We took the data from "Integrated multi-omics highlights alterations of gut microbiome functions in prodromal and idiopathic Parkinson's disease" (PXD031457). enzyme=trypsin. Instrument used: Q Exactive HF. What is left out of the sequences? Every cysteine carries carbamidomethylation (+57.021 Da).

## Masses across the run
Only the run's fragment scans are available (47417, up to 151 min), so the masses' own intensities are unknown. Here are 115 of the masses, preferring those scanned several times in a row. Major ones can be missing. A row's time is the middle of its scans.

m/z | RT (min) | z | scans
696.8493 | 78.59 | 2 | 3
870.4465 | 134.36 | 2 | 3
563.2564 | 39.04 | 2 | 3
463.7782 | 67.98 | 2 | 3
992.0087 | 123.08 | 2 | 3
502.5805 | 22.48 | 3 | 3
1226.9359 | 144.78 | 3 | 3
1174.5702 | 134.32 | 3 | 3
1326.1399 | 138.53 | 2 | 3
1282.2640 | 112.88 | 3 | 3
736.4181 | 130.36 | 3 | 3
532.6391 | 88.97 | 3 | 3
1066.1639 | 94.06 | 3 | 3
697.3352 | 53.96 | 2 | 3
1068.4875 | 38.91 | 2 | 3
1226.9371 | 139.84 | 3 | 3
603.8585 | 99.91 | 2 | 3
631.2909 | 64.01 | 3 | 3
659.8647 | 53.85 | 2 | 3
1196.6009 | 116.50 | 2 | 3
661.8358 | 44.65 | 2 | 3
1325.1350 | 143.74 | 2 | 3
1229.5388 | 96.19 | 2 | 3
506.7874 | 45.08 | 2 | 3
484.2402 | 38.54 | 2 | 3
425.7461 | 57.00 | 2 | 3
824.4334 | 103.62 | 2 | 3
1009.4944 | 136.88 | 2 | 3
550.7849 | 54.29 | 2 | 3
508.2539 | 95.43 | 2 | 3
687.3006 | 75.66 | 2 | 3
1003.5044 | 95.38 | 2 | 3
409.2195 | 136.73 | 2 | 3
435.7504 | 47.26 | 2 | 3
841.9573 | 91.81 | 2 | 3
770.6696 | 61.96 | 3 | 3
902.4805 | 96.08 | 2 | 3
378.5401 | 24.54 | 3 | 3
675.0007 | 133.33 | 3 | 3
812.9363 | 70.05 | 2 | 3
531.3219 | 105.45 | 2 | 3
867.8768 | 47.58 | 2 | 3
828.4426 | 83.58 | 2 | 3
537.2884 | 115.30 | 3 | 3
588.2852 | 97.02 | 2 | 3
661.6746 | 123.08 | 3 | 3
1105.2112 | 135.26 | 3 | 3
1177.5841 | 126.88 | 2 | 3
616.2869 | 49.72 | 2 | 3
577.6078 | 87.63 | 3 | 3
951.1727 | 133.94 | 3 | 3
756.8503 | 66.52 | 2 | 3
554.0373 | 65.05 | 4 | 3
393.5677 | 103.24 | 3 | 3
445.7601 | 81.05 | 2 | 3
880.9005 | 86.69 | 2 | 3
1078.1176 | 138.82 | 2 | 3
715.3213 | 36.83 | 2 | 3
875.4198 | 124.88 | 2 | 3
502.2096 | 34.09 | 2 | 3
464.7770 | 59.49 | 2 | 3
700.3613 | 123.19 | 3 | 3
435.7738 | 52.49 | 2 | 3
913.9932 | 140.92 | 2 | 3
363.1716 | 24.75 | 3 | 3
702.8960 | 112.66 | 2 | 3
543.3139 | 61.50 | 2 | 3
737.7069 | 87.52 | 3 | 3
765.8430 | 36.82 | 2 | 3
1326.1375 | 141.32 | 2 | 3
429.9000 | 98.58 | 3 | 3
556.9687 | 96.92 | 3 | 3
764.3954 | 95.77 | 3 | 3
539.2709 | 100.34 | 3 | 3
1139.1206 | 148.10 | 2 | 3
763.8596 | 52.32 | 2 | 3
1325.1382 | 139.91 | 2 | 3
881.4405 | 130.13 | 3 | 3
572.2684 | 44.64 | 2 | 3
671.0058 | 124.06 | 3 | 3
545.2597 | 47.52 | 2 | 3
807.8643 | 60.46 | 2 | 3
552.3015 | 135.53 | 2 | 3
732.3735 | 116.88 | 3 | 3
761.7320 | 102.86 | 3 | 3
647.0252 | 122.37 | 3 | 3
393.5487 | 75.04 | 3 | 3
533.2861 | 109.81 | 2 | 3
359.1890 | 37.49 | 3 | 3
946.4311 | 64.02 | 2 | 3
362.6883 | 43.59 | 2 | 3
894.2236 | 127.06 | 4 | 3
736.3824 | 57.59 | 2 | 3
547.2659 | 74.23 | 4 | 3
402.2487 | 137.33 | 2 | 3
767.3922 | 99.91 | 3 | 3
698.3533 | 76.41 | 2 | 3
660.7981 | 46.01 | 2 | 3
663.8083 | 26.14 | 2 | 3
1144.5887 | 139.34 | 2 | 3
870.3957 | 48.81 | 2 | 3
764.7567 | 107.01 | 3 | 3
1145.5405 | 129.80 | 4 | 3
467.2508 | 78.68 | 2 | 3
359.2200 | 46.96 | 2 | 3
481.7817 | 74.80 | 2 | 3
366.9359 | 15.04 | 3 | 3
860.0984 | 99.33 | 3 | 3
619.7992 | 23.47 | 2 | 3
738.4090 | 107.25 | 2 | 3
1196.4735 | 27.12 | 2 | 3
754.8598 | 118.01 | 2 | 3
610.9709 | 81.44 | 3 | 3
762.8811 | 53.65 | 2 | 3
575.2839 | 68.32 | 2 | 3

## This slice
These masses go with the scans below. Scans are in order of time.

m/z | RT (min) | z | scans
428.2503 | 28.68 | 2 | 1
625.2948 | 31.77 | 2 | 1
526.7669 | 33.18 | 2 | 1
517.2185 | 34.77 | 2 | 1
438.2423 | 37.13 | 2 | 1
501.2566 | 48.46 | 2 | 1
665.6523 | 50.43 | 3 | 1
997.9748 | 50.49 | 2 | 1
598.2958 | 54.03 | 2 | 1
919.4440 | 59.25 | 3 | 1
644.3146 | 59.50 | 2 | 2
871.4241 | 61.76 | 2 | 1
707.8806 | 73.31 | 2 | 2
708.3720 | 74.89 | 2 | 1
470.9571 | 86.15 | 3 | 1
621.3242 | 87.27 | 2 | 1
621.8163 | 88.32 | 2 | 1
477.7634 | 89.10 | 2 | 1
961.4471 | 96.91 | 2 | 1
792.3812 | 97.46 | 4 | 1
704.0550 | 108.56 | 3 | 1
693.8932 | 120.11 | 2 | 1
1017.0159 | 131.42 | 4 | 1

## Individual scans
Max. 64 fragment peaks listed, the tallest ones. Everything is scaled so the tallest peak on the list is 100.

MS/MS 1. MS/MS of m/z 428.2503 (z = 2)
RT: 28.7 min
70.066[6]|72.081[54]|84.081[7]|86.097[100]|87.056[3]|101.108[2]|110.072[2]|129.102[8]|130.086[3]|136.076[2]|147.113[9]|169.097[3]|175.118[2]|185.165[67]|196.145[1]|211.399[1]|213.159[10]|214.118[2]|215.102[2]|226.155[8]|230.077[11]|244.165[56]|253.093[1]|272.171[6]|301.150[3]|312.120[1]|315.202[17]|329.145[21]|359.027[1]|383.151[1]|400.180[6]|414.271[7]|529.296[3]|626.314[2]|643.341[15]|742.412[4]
Annotated peaks:
  147.113 y1+
  244.165 y2+
  315.202 y3+
  414.271 y4+
  529.296 y5+
  643.341 y6+
  742.412 y7+
  213.159 b2+
  129.102 y1-H2O+
  130.086 y1-NH3+
  226.155 y2-H2O+
  626.314 y6-NH3+
  185.165 a2+
  169.097 internal-AP
  214.118 internal-VN
  215.102 internal-DV
  230.077 internal-ND
  329.145 internal-VND
  400.180 internal-NDVA
  70.066 imm. P
  72.081 imm. V
  84.081 imm. K-NH3
  86.097 imm. L/I
  87.056 imm. N
  101.108 imm. K
Match: LVNDVAPK
Match confidence: near certain

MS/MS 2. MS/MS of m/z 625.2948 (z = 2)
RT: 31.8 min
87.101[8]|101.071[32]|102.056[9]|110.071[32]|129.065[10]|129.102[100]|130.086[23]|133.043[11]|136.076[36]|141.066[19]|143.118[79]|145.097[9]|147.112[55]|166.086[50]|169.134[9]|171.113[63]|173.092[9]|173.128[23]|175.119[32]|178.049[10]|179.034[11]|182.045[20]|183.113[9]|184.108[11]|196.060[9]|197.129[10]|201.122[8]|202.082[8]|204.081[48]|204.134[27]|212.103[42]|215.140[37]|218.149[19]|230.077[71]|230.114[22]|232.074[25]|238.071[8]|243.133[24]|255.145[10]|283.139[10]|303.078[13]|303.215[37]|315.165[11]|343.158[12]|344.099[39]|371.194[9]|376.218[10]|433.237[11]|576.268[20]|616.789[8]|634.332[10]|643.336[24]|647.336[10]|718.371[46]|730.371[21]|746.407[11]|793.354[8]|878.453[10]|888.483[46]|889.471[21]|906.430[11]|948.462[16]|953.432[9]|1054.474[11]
Annotated peaks: no ion series assigned
Match: no peptide assigned

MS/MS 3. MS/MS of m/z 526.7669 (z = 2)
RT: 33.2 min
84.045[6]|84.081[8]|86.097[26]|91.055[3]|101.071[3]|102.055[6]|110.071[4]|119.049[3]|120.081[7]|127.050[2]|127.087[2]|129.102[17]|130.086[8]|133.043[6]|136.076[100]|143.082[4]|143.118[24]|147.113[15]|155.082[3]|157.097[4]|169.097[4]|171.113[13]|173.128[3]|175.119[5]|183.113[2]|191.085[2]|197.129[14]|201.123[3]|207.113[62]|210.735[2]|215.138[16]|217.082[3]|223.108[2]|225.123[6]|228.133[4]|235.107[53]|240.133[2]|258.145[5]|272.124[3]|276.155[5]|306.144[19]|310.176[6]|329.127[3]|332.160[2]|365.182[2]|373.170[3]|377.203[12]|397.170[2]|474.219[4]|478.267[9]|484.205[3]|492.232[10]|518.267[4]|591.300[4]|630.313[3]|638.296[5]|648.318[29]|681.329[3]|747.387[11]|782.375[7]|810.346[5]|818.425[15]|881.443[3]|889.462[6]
Annotated peaks:
  147.113 y1+
  276.155 y2+
  377.203 y3+
  492.232 y4+
  591.300 y5+
  648.318 y6+
  747.387 y7+
  818.425 y8+
  889.462 y9+
  235.107 b2+
  306.144 b3+
  129.102 y1-H2O+
  130.086 y1-NH3+
  258.145 y2-H2O+
  474.219 y4-H2O+
  630.313 y6-H2O+
  207.113 a2+
  143.082 internal-AA
  143.118 internal-AV-CO
  157.097 internal-VG
  171.113 internal-AV
  217.082 internal-DT
  228.133 internal-AVG
  272.124 internal-GVD
  373.170 internal-GVDT
  84.045 imm. E-H2O
  84.081 imm. K-NH3
  102.055 imm. E
  136.076 imm. Y
Match: YAAVGVDTEK
Match confidence: near certain

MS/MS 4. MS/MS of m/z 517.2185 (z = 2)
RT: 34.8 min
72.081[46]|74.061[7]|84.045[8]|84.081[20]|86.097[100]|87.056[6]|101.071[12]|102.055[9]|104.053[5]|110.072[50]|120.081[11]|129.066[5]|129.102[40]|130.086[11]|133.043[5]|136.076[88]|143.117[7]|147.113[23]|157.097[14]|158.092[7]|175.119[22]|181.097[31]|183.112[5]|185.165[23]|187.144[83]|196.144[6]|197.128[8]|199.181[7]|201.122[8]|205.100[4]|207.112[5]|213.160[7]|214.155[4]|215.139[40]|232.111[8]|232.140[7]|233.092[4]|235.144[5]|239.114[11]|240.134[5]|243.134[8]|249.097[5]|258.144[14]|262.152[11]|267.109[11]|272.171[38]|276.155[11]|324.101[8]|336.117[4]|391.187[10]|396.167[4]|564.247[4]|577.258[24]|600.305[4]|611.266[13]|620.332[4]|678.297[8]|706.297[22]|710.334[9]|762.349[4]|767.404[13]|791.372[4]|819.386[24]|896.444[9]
Annotated peaks:
  147.113 y1+
  276.155 y2+
  611.266 y5+
  710.334 y6+
  324.101 b2+
  129.102 y1-H2O+
  130.086 y1-NH3+
  258.144 y2-H2O+
  336.117 internal-GYD
  72.081 imm. V
  84.045 imm. E-H2O
  84.081 imm. K-NH3
  102.055 imm. E
  133.043 imm. C(cam)
  136.076 imm. Y
Match: YCVGYDEK
Match confidence: very likely

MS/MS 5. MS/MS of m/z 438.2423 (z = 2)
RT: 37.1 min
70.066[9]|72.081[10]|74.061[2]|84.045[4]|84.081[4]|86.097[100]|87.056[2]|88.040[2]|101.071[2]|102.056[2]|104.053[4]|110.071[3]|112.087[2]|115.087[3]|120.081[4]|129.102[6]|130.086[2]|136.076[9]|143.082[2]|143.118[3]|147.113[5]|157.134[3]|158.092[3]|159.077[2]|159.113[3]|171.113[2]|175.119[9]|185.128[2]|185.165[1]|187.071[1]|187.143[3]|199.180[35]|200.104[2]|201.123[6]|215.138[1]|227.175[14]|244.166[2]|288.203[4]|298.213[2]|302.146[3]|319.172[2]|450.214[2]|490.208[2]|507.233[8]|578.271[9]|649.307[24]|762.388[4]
Annotated peaks:
  175.119 y1+
  319.172 y3+
  450.214 y4+
  507.233 y5+
  578.271 y6+
  649.307 y7+
  762.388 y8+
  227.175 b2+
  298.213 b3+
  158.092 y1-NH3+
  302.146 y3-NH3+
  490.208 y5-NH3+
  199.180 a2+
  115.087 internal-AA-CO
  143.082 internal-AA
  157.134 internal-LA-CO
  185.128 internal-LA
  200.104 internal-AAG
  86.097 imm. L/I
  104.053 imm. M
  112.087 imm. R-NH3
Match: LLAAGMGSR
Match confidence: near certain

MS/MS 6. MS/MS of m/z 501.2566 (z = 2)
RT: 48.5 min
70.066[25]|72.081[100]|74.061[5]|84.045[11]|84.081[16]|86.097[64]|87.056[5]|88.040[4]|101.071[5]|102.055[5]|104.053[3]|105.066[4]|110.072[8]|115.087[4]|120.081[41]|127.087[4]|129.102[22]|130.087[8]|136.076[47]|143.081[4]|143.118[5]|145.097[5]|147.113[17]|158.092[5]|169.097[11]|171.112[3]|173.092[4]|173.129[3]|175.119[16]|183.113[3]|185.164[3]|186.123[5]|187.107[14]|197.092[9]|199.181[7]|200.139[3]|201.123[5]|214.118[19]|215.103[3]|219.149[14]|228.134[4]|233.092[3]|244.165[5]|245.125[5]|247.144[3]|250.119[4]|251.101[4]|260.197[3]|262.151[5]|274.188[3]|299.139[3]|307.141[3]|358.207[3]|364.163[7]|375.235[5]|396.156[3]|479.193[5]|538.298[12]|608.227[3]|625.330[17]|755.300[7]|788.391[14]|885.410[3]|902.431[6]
Annotated peaks:
  175.119 y1+
  262.151 y2+
  375.235 y3+
  538.298 y4+
  625.330 y5+
  788.391 y6+
  902.431 y7+
  214.118 b2+
  158.092 y1-NH3+
  245.125 y2-NH3+
  358.207 y3-NH3+
  885.410 y7-NH3+
  197.092 b2-NH3+
  186.123 a2+
  173.129 internal-LS-CO
  183.113 internal-LS-H2O
  201.123 internal-LS
  233.092 internal-YS-H2O
  251.101 internal-YS
  72.081 imm. V
  86.097 imm. L/I
  87.056 imm. N
  136.076 imm. Y
Match: VNYSYLSR
Match confidence: near certain

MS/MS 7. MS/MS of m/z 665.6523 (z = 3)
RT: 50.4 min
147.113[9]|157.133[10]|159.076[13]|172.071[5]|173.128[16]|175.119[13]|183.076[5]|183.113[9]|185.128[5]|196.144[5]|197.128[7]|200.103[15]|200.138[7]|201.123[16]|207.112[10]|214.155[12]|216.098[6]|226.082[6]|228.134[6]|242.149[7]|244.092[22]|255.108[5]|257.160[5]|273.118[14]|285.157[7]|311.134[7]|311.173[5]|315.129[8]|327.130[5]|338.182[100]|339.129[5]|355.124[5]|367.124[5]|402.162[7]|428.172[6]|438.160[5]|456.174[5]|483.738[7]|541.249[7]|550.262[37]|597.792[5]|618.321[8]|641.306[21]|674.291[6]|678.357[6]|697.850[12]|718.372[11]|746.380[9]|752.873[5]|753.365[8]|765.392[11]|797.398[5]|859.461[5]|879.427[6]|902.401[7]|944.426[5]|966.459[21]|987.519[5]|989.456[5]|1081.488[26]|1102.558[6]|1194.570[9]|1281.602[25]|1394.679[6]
Annotated peaks:
  175.119 y1+
  338.182 y2+
  550.262 y4+
  678.357 y5+
  765.392 y6+
  879.427 y7+
  966.459 y8+
  483.738 y8++
  1081.488 y9+
  541.249 y9++
  1194.570 y10+
  597.792 y10++
  1281.602 y11+
  641.306 y11++
  1394.679 y12+
  697.850 y12++
  797.398 y14++
  159.076 b2+
  273.118 b3+
  402.162 b4+
  752.873 y13-H2O++
  753.365 y13-NH3++
  255.108 b3-H2O+
  456.174 b5-NH3+
  902.401 b17-NH3++
  172.071 internal-GN
  173.128 internal-IS-CO
  183.113 internal-IS-H2O
  200.103 internal-AQ
  201.123 internal-IS
  214.155 internal-QI-CO
  216.098 internal-NE-CO
  226.082 internal-NE-H2O
  242.149 internal-QI
  244.092 internal-NE
  315.129 internal-NEA
Match: TGNEAQISIDSNSKPDYR
Match confidence: near certain

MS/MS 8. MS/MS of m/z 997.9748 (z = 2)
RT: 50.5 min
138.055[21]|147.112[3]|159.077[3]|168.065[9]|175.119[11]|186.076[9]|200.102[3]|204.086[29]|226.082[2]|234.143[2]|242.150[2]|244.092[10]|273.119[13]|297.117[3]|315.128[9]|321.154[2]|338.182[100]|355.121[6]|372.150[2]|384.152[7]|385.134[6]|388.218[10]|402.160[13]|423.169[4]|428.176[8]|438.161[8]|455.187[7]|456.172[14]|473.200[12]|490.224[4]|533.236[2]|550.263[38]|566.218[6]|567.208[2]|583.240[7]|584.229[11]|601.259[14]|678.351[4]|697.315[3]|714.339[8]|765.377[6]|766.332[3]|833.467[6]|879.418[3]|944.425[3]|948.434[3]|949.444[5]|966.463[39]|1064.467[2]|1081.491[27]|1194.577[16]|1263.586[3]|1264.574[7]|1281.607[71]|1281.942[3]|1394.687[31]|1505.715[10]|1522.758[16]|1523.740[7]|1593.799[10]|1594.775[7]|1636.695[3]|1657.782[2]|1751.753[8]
The same neutral mass as scan 7, in a different charge state and at about the same time. Recurring here: that scan's y5+, y6+, y7+, y8+, y9+, y10+, y11+ and y12+.
Annotated peaks:
  175.119 y1+
  338.182 y2+
  550.263 y4+
  678.351 y5+
  765.377 y6+
  879.418 y7+
  966.463 y8+
  1081.491 y9+
  1194.577 y10+
  1281.607 y11+
  1394.687 y12+
  1522.758 y13+
  1593.799 y14+
  159.077 b2+
  273.119 b3+
  402.160 b4+
  473.200 b5+
  601.259 b6+
  714.339 b7+
  1657.782 b16+
  321.154 y2-NH3+
  533.236 y4-NH3+
  949.444 y8-NH3+
  1064.467 y9-NH3+
  1263.586 y11-H2O+
  1264.574 y11-NH3+
  1505.715 y13-NH3+
  384.152 b4-H2O+
  385.134 b4-NH3+
  455.187 b5-H2O+
  456.172 b5-NH3+
  583.240 b6-H2O+
  584.229 b6-NH3+
  697.315 b7-NH3+
  200.102 internal-AQ
  226.082 internal-NE-H2O
  242.150 internal-QI
  244.092 internal-NE
  297.117 internal-NEA-H2O
  315.128 internal-NEA
  372.150 internal-GNEA
Match: TGNEAQISIDSNSKPDYR
Match confidence: near certain

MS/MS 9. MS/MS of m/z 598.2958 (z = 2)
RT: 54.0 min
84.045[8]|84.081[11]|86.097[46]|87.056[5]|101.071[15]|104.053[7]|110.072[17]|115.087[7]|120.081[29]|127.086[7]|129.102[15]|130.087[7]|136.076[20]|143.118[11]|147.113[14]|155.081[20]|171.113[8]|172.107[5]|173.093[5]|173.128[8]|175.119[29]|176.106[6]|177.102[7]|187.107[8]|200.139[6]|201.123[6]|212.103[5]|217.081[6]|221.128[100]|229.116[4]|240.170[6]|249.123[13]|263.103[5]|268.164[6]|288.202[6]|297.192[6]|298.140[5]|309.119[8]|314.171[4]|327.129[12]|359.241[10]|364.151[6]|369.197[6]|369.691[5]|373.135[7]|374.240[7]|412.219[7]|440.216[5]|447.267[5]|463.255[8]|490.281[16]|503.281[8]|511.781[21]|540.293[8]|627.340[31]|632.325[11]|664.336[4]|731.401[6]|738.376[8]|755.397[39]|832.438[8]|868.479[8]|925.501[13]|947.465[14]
Annotated peaks:
  147.113 y1+
  374.240 y3+
  503.281 y4+
  632.325 y5+
  731.401 y6+
  832.438 y7+
  947.465 y8+
  249.123 b2+
  364.151 b3+
  129.102 y1-H2O+
  130.087 y1-NH3+
  221.128 a2+
  373.135 internal-EEN
  84.045 imm. E-H2O
  84.081 imm. K-NH3
  86.097 imm. L/I
  87.056 imm. N
  120.081 imm. F
Match: TFDTVEENIK
Match confidence: near certain

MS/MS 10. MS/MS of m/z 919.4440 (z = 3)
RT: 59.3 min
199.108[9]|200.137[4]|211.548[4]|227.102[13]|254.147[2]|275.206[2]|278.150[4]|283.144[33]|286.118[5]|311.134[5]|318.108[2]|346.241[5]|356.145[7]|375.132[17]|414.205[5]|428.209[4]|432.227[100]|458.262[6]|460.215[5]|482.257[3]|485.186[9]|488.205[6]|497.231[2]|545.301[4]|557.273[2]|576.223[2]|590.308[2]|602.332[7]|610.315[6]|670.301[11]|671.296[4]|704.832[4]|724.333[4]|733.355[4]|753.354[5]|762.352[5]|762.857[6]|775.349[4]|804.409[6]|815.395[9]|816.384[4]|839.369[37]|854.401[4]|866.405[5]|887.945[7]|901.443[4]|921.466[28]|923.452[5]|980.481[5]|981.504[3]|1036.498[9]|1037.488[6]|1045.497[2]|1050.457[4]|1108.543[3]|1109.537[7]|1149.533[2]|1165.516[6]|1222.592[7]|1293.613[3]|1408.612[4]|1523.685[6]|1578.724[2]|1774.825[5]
Annotated peaks:
  275.206 y2+
  346.241 y3+
  590.308 y5+
  921.466 y8+
  1036.498 y9+
  1165.516 y10+
  1293.613 y11+
  704.832 y12++
  1578.724 y14+
  887.945 y16++
  980.481 y18++
  1109.537 y20++
  1222.592 y22++
  815.395 y22+++
  311.134 b2+
  283.144 a2+
  254.147 internal-PVG
  356.145 internal-PEE
  482.257 internal-PVGID
  485.186 internal-PEEE
  576.223 internal-PAYED
  670.301 internal-PEEEGK
Match: FYPEEEGKPVGIDKEDPAYEDAKK selected as M+2
Match confidence: very likely

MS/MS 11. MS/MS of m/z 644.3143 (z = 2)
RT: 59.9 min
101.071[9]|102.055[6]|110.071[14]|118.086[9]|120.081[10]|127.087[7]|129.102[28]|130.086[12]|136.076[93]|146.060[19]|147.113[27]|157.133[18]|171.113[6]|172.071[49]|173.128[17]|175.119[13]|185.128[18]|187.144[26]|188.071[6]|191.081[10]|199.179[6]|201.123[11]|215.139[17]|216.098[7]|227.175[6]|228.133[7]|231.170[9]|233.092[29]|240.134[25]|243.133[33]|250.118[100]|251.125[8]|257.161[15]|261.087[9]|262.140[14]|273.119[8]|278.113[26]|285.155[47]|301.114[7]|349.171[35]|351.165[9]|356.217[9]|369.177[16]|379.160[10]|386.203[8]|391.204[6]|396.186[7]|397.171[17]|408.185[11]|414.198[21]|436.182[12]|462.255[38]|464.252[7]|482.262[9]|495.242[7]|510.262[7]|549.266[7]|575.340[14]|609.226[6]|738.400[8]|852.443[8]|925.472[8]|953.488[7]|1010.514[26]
Annotated peaks:
  147.113 y1+
  262.140 y2+
  349.171 y3+
  462.255 y4+
  575.340 y5+
  738.400 y6+
  852.443 y7+
  953.488 y8+
  1010.514 y9+
  278.113 b2+
  436.182 b4+
  129.102 y1-H2O+
  130.086 y1-NH3+
  261.087 b2-NH3+
  250.118 a2+
  408.185 a4+
  273.119 internal-GTN
  379.160 internal-TNY
  136.076 imm. Y
Match: NYGTNYILSDK
Match confidence: near certain

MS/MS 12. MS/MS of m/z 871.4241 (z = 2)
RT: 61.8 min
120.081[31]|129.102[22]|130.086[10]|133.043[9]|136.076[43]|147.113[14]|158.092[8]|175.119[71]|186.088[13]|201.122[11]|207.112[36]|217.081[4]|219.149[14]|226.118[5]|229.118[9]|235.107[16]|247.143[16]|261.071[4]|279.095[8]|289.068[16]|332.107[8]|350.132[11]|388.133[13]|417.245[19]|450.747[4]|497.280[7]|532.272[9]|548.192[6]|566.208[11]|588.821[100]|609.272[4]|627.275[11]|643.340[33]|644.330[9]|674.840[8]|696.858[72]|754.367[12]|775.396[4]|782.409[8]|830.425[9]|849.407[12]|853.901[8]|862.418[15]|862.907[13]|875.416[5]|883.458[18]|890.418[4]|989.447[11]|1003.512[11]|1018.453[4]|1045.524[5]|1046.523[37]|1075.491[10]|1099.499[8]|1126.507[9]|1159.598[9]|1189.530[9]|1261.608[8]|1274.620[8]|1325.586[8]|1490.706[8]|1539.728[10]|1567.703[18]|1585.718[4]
Annotated peaks:
  175.119 y1+
  417.245 y3+
  643.340 y5+
  450.747 y7++
  532.272 y8++
  588.821 y9++
  696.858 y11++
  754.367 y12++
  235.107 b2+
  350.132 b3+
  566.208 b5+
  1099.499 b9+
  1325.586 b11+
  1567.703 b13+
  158.092 y1-NH3+
  782.409 y6-NH3+
  883.458 y7-NH3+
  1045.524 y8-H2O+
  1046.523 y8-NH3+
  1159.598 y9-NH3+
  1274.620 y10-NH3+
  1490.706 y12-NH3+
  548.192 b5-H2O+
  207.112 a2+
  1539.728 a13+
  862.418 p-H2O++
  862.907 p-NH3++
  201.122 internal-DI-CO
  217.081 internal-DT
  229.118 internal-DI
  279.095 internal-YD
  332.107 internal-DTD
  136.076 imm. Y
Match: AYDTDIYTRPEIER
Match confidence: near certain

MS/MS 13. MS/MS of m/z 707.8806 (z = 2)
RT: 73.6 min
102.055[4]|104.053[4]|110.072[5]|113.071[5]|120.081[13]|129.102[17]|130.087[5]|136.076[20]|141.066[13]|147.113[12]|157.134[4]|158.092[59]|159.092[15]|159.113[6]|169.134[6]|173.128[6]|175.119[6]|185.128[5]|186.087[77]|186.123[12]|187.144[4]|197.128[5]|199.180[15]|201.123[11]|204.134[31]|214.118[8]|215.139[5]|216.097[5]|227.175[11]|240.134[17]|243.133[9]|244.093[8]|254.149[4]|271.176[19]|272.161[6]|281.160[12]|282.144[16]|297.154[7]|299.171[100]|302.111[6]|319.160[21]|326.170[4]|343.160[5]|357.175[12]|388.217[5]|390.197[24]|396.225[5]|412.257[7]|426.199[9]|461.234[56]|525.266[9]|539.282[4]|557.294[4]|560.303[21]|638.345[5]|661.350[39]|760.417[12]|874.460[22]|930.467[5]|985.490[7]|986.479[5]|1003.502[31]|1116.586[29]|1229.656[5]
Annotated peaks:
  147.113 y1+
  204.134 y2+
  319.160 y3+
  390.197 y4+
  461.234 y5+
  560.303 y6+
  661.350 y7+
  760.417 y8+
  874.460 y9+
  1003.502 y10+
  1116.586 y11+
  186.087 b2+
  299.171 b3+
  412.257 b4+
  129.102 y1-H2O+
  130.087 y1-NH3+
  186.123 y2-H2O+
  985.490 y10-H2O+
  986.479 y10-NH3+
  281.160 b3-H2O+
  282.144 b3-NH3+
  158.092 a2+
  271.176 a3+
  157.134 internal-AL-CO
  173.128 internal-VT-CO
  185.128 internal-AL
  199.180 internal-LL-CO
  201.123 internal-VT
  214.118 internal-NV
  215.139 internal-LE-CO
  216.097 internal-EN-CO
  227.175 internal-LL
  243.133 internal-LE
  244.093 internal-EN
  254.149 internal-TVA-H2O
  272.161 internal-TVA
  343.160 internal-ENV
  357.175 internal-LEN
  102.055 imm. E
Match: NALLENVTVAADGK
Match confidence: near certain

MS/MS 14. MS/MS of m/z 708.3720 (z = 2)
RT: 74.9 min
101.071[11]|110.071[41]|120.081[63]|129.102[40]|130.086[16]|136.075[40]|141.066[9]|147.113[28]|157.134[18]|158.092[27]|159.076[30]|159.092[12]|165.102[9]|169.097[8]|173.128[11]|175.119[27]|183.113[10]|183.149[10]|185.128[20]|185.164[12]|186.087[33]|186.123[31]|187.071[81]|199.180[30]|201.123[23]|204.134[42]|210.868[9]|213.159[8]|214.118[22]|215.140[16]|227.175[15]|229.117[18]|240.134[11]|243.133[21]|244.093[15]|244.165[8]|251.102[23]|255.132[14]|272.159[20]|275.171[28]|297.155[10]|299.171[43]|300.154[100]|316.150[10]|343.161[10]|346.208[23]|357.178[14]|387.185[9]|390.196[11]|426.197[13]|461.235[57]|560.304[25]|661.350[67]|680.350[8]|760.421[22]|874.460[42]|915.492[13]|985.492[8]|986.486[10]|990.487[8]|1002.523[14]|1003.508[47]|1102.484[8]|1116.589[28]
Relative to scan 13, the neutral mass is about 0.98 Da heavier. Recurring here: that scan's y4+, y5+, y6+, y7+, y8+, y9+, y10+ and y11+. Shifted by that mass: scan 13's b2+ to 187.071, b3+ to 300.154.
Annotated peaks:
  147.113 y1+
  204.134 y2+
  390.196 y4+
  461.235 y5+
  560.304 y6+
  661.350 y7+
  760.421 y8+
  874.460 y9+
  1003.508 y10+
  1116.589 y11+
  187.071 b2+
  300.154 b3+
  129.102 y1-H2O+
  130.086 y1-NH3+
  186.123 y2-H2O+
  985.492 y10-H2O+
  986.486 y10-NH3+
  159.076 a2+
  272.159 a3+
  157.134 internal-AL-CO
  173.128 internal-VT-CO
  183.113 internal-VT-H2O
  185.128 internal-AL
  199.180 internal-LL-CO
  201.123 internal-VT
  214.118 internal-NV
  215.140 internal-LE-CO
  227.175 internal-LL
  243.133 internal-LE
  244.093 internal-EN
  343.161 internal-ENV
  357.178 internal-LEN
Match: N(+0.98)ALLENVTVAADGK
Match confidence: near certain

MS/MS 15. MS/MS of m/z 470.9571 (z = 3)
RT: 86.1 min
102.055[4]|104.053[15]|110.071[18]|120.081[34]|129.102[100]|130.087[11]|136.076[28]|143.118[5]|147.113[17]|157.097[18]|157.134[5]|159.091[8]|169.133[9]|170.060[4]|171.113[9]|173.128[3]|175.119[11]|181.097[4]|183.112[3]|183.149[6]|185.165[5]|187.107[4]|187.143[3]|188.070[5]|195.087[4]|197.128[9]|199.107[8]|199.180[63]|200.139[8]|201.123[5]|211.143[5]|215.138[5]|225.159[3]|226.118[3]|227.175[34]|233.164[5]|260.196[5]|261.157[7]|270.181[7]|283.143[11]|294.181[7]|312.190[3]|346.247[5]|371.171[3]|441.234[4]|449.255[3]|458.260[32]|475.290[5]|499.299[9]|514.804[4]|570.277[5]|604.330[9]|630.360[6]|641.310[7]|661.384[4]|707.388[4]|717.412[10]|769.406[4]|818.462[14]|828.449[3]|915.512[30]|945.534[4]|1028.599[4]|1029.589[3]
Annotated peaks:
  147.113 y1+
  346.247 y3+
  475.290 y4+
  604.330 y5+
  717.412 y6+
  818.462 y7+
  915.512 y8+
  458.260 y8++
  1028.599 y9+
  514.804 y9++
  157.097 b2+
  270.181 b3+
  130.087 y1-NH3+
  449.255 y8-H2O++
  129.102 a2+
  294.181 internal-LPT-H2O
  312.190 internal-LPT
  441.234 internal-PTLE
  570.277 internal-PTLEE
  641.310 internal-PTLEEA
  102.055 imm. E
Match: GVLILPTLEEAKK
Match confidence: near certain

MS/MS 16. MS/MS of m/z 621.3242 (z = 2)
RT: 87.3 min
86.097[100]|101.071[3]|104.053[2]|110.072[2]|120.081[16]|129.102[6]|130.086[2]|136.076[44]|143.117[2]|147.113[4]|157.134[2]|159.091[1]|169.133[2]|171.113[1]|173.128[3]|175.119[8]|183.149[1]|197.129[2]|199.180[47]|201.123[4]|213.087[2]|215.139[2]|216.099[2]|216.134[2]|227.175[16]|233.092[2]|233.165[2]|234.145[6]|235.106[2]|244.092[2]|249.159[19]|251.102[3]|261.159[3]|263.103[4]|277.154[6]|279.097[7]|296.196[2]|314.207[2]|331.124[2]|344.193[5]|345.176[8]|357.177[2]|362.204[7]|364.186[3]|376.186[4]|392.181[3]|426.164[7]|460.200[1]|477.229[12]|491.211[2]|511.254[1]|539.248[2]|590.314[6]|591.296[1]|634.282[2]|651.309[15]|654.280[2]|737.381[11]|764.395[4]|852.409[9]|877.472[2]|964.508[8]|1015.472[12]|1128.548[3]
Annotated peaks:
  147.113 y1+
  234.145 y2+
  362.204 y3+
  477.229 y4+
  590.314 y5+
  737.381 y6+
  852.409 y7+
  1015.472 y8+
  1128.548 y9+
  227.175 b2+
  129.102 y1-H2O+
  130.086 y1-NH3+
  216.134 y2-H2O+
  344.193 y3-H2O+
  345.176 y3-NH3+
  460.200 y4-NH3+
  199.180 a2+
  216.099 internal-QS
  233.165 internal-FL-CO
  235.106 internal-DF-CO
  244.092 internal-DQ
  249.159 internal-LY-CO
  251.102 internal-YD-CO
  261.159 internal-FL
  263.103 internal-DF
  277.154 internal-LY
  279.097 internal-YD
  331.124 internal-DQS
  357.177 internal-LDQ
  376.186 internal-DFL
  392.181 internal-LYD
  426.164 internal-YDF
  491.211 internal-DFLD
  539.248 internal-LYDF
  86.097 imm. L/I
  101.071 imm. Q
  120.081 imm. F
  136.076 imm. Y
Match: ILYDFLDQSK
Match confidence: near certain

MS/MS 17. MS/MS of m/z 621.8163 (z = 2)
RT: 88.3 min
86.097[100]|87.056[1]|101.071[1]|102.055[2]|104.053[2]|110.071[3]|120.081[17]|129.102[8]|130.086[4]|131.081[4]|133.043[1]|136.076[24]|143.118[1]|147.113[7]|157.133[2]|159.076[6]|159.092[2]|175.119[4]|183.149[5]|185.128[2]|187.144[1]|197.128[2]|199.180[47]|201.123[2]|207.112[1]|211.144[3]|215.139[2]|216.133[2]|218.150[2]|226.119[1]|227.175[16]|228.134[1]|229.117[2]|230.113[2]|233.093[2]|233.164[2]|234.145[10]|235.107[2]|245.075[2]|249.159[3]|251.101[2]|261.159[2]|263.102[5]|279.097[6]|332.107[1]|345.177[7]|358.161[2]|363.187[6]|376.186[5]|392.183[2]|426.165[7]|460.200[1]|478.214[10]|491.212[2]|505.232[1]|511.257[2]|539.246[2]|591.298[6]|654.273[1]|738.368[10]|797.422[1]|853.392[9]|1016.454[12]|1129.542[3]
Relative to scan 16, the neutral mass is about 0.98 Da heavier. The peaks in common include that scan's b2+, y1+ and y2+. Moved by the same mass: that scan's y3+ to 363.187, y4+ to 478.214, y5+ to 591.298, y6+ to 738.368, y7+ to 853.392.
Annotated peaks:
  147.113 y1+
  234.145 y2+
  363.187 y3+
  478.214 y4+
  591.298 y5+
  738.368 y6+
  853.392 y7+
  1016.454 y8+
  1129.542 y9+
  227.175 b2+
  129.102 y1-H2O+
  130.086 y1-NH3+
  216.133 y2-H2O+
  345.177 y3-H2O+
  460.200 y4-H2O+
  199.180 a2+
  201.123 internal-LD-CO
  229.117 internal-LD
  233.164 internal-FL-CO
  235.107 internal-DF-CO
  245.075 internal-DQ(+0.98)
  251.101 internal-YD-CO
  261.159 internal-FL
  263.102 internal-DF
  279.097 internal-YD
  332.107 internal-DQ(+0.98)S
  358.161 internal-LDQ(+0.98)
  376.186 internal-DFL
  392.183 internal-LYD
  426.165 internal-YDF
  491.212 internal-DFLD
  505.232 internal-FLDQ(+0.98)
  539.246 internal-LYDF
  86.097 imm. L/I
  120.081 imm. F
  136.076 imm. Y
Match: ILYDFLDQ(+0.98)SK
Match confidence: near certain

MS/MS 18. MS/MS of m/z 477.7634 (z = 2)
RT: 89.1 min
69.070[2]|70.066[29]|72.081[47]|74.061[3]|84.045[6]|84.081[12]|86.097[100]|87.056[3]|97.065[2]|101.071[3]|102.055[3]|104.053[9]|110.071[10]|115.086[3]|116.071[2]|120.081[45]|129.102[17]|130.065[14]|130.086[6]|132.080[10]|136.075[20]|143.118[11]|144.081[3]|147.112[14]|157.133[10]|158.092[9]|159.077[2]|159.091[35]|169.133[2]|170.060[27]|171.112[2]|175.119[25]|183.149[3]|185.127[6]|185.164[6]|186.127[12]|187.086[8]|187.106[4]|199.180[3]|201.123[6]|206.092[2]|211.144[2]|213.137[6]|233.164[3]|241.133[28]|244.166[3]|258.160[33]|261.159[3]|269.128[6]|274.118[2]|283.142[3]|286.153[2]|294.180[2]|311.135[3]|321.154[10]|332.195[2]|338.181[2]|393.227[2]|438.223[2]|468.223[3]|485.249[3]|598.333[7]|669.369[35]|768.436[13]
Annotated peaks:
  175.119 y1+
  338.181 y2+
  485.249 y3+
  598.333 y4+
  669.369 y5+
  768.436 y6+
  286.153 b2+
  158.092 y1-NH3+
  321.154 y2-NH3+
  468.223 y3-NH3+
  258.160 a2+
  143.118 internal-VA-CO
  157.133 internal-AL-CO
  171.112 internal-VA
  185.127 internal-AL
  233.164 internal-LF-CO
  261.159 internal-LF
  283.142 internal-FY-CO
  311.135 internal-FY
  332.195 internal-ALF
  72.081 imm. V
  86.097 imm. L/I
  120.081 imm. F
  136.075 imm. Y
  159.091 imm. W
Match: WVALFYR
Match confidence: near certain

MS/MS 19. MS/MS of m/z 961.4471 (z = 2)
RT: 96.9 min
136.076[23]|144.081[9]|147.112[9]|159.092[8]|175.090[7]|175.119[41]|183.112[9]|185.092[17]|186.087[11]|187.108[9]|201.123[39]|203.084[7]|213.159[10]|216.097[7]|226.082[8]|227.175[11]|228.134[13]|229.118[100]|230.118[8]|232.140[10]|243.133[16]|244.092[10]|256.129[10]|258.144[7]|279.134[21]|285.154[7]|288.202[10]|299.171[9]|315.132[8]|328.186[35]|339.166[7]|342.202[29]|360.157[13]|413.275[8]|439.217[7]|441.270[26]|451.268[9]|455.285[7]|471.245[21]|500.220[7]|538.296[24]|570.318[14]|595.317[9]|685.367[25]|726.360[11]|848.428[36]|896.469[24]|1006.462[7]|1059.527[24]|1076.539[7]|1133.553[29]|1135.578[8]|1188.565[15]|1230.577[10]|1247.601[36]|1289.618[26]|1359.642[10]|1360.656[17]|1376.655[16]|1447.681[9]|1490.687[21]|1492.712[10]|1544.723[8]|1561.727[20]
Annotated peaks:
  175.119 y1+
  288.202 y2+
  451.268 y3+
  538.296 y4+
  685.367 y5+
  848.428 y6+
  1076.539 y8+
  1133.553 y9+
  1247.601 y10+
  1376.655 y11+
  1490.687 y12+
  1561.727 y13+
  229.118 b2+
  360.157 b3+
  1230.577 y10-NH3+
  201.123 a2+
  175.090 internal-MA-CO
  186.087 internal-AN
  203.084 internal-MA
  216.097 internal-NE-CO
  226.082 internal-NE-H2O
  244.092 internal-NE
  315.132 internal-ANE
  136.076 imm. Y
Match: VEMANENGDIYFSYLR selected as M+1
Match confidence: near certain

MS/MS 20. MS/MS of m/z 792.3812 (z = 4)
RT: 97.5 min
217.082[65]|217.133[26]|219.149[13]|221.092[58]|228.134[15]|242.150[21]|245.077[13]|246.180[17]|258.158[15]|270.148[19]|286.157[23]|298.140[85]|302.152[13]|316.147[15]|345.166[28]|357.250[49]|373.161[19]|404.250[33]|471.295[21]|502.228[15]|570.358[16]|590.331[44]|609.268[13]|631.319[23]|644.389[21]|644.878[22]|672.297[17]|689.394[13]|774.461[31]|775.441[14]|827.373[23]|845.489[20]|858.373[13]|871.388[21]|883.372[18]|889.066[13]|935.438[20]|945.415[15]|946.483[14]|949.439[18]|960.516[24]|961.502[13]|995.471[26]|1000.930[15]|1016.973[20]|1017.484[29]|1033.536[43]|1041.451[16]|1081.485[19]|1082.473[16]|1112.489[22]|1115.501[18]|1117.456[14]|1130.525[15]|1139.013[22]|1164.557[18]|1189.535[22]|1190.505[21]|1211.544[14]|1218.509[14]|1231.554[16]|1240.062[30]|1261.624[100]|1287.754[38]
Annotated peaks:
  357.250 y3+
  471.295 y4+
  570.358 y5+
  774.461 y7+
  845.489 y8+
  960.516 y9+
  221.092 b2+
  302.152 b3-H2O+
Match: GYVPFKDDSEKWNTHDDGLDAGFVNPLK selected as M+2
Match confidence: very likely

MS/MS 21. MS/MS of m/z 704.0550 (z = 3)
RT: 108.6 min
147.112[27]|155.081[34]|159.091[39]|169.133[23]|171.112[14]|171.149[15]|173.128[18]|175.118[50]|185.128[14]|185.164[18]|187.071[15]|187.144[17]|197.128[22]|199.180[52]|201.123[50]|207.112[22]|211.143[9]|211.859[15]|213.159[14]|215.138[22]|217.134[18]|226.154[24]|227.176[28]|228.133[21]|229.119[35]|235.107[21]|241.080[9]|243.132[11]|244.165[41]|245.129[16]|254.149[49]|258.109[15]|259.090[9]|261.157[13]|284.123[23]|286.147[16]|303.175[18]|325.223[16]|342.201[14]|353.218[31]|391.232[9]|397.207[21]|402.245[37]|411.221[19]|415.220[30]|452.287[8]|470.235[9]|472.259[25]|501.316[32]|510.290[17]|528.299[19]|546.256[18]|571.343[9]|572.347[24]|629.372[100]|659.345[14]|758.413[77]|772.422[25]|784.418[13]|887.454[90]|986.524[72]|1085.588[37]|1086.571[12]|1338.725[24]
Annotated peaks:
  175.118 y1+
  303.175 y2+
  402.245 y3+
  501.316 y4+
  572.347 y5+
  629.372 y6+
  758.413 y7+
  887.454 y8+
  986.524 y9+
  1085.588 y10+
  1338.725 y13+
  227.176 b2+
  342.201 b3+
  528.299 b5+
  772.422 b7+
  286.147 y2-NH3+
  411.221 b4-H2O+
  510.290 b5-H2O+
  199.180 a2+
  155.081 internal-PG
  171.112 internal-AV
  185.164 internal-VL-CO
  187.071 internal-EG
  201.123 internal-ID-CO
  213.159 internal-VL
  217.134 internal-LM-CO
  228.133 internal-VQ
  229.119 internal-ID
  241.080 internal-EE-H2O
  245.129 internal-LM
  254.149 internal-PGV
  258.109 internal-EGA
  259.090 internal-EE
  353.218 internal-PGVV
  415.220 internal-IDSV
  452.287 internal-PGVVV
Match: IIDSVLMPGVVVEEGAVVQR
Match confidence: near certain

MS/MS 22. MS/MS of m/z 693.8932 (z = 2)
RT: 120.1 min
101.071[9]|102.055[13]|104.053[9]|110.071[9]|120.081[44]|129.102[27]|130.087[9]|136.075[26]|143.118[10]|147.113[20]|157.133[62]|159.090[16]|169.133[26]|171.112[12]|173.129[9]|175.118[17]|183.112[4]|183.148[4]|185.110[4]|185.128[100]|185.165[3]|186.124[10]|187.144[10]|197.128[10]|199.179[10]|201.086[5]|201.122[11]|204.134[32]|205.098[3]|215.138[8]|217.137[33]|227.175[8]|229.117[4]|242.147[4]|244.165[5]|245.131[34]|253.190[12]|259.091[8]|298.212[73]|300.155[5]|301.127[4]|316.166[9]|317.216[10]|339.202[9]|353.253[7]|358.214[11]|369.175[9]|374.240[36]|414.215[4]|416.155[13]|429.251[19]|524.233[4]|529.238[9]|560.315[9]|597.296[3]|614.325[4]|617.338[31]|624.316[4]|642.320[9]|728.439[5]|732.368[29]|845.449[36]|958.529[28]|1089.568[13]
Annotated peaks:
  147.113 y1+
  204.134 y2+
  317.216 y3+
  374.240 y4+
  560.315 y5+
  617.338 y6+
  732.368 y7+
  845.449 y8+
  958.529 y9+
  1089.568 y10+
  185.128 b2+
  298.212 b3+
  429.251 b4+
  129.102 y1-H2O+
  130.087 y1-NH3+
  186.124 y2-H2O+
  157.133 a2+
  143.118 internal-GI-CO
  171.112 internal-GI
  199.179 internal-LL-CO
  201.122 internal-LD-CO
  217.137 internal-LM-CO
  227.175 internal-LL
  229.117 internal-LD
  245.131 internal-LM
  301.127 internal-GWG
  358.214 internal-LLM
  414.215 internal-GWGI
  416.155 internal-DGWG
  104.053 imm. M
  159.090 imm. W
Match: ALLMILDGWGIGK
Match confidence: near certain

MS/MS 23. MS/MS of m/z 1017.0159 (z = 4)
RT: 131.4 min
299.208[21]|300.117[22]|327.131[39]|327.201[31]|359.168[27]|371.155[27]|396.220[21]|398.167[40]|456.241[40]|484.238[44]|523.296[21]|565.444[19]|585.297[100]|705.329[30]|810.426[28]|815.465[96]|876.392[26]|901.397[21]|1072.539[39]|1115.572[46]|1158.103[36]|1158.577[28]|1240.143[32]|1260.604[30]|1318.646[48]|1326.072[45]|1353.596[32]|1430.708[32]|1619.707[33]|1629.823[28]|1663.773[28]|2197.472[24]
Annotated peaks:
  815.465 y7+
  1115.572 y9+
  1430.708 y12+
  1629.823 y14+
  1072.539 y19++
  327.201 b4+
  810.426 b9+
  1663.773 b32-H2O++
  299.208 a4+
  300.117 internal-PDS
  359.168 internal-PFN
  371.155 internal-PDSA
  484.238 internal-PDSAL
  705.329 internal-PFNFQA
Match: GAVVPDSALPFNFQAAYGLSDQLAQAISDHYPVEVMLK selected as M+3
Match confidence: toss-up

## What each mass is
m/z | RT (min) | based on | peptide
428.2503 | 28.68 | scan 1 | LVNDVAPK
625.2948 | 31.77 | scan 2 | not assigned
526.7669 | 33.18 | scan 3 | YAAVGVDTEK
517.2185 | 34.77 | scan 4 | YCVGYDEK
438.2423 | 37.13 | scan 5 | LLAAGMGSR
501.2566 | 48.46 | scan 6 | VNYSYLSR
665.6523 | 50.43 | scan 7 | TGNEAQISIDSNSKPDYR
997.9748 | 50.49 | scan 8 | TGNEAQISIDSNSKPDYR
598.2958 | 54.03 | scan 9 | TFDTVEENIK
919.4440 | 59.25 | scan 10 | FYPEEEGKPVGIDKEDPAYEDAKK selected as M+2
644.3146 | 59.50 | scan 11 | NYGTNYILSDK
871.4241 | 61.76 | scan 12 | AYDTDIYTRPEIER
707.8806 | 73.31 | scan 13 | NALLENVTVAADGK
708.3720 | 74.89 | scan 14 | N(+0.98)ALLENVTVAADGK
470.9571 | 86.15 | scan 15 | GVLILPTLEEAKK
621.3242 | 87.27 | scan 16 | ILYDFLDQSK
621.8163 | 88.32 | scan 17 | ILYDFLDQ(+0.98)SK
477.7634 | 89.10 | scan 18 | WVALFYR
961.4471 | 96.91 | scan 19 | VEMANENGDIYFSYLR selected as M+1
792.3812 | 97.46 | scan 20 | GYVPFKDDSEKWNTHDDGLDAGFVNPLK selected as M+2
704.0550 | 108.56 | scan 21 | IIDSVLMPGVVVEEGAVVQR
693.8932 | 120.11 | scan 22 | ALLMILDGWGIGK
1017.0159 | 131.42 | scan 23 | GAVVPDSALPFNFQAAYGLSDQLAQAISDHYPVEVMLK selected as M+3 (uncertain)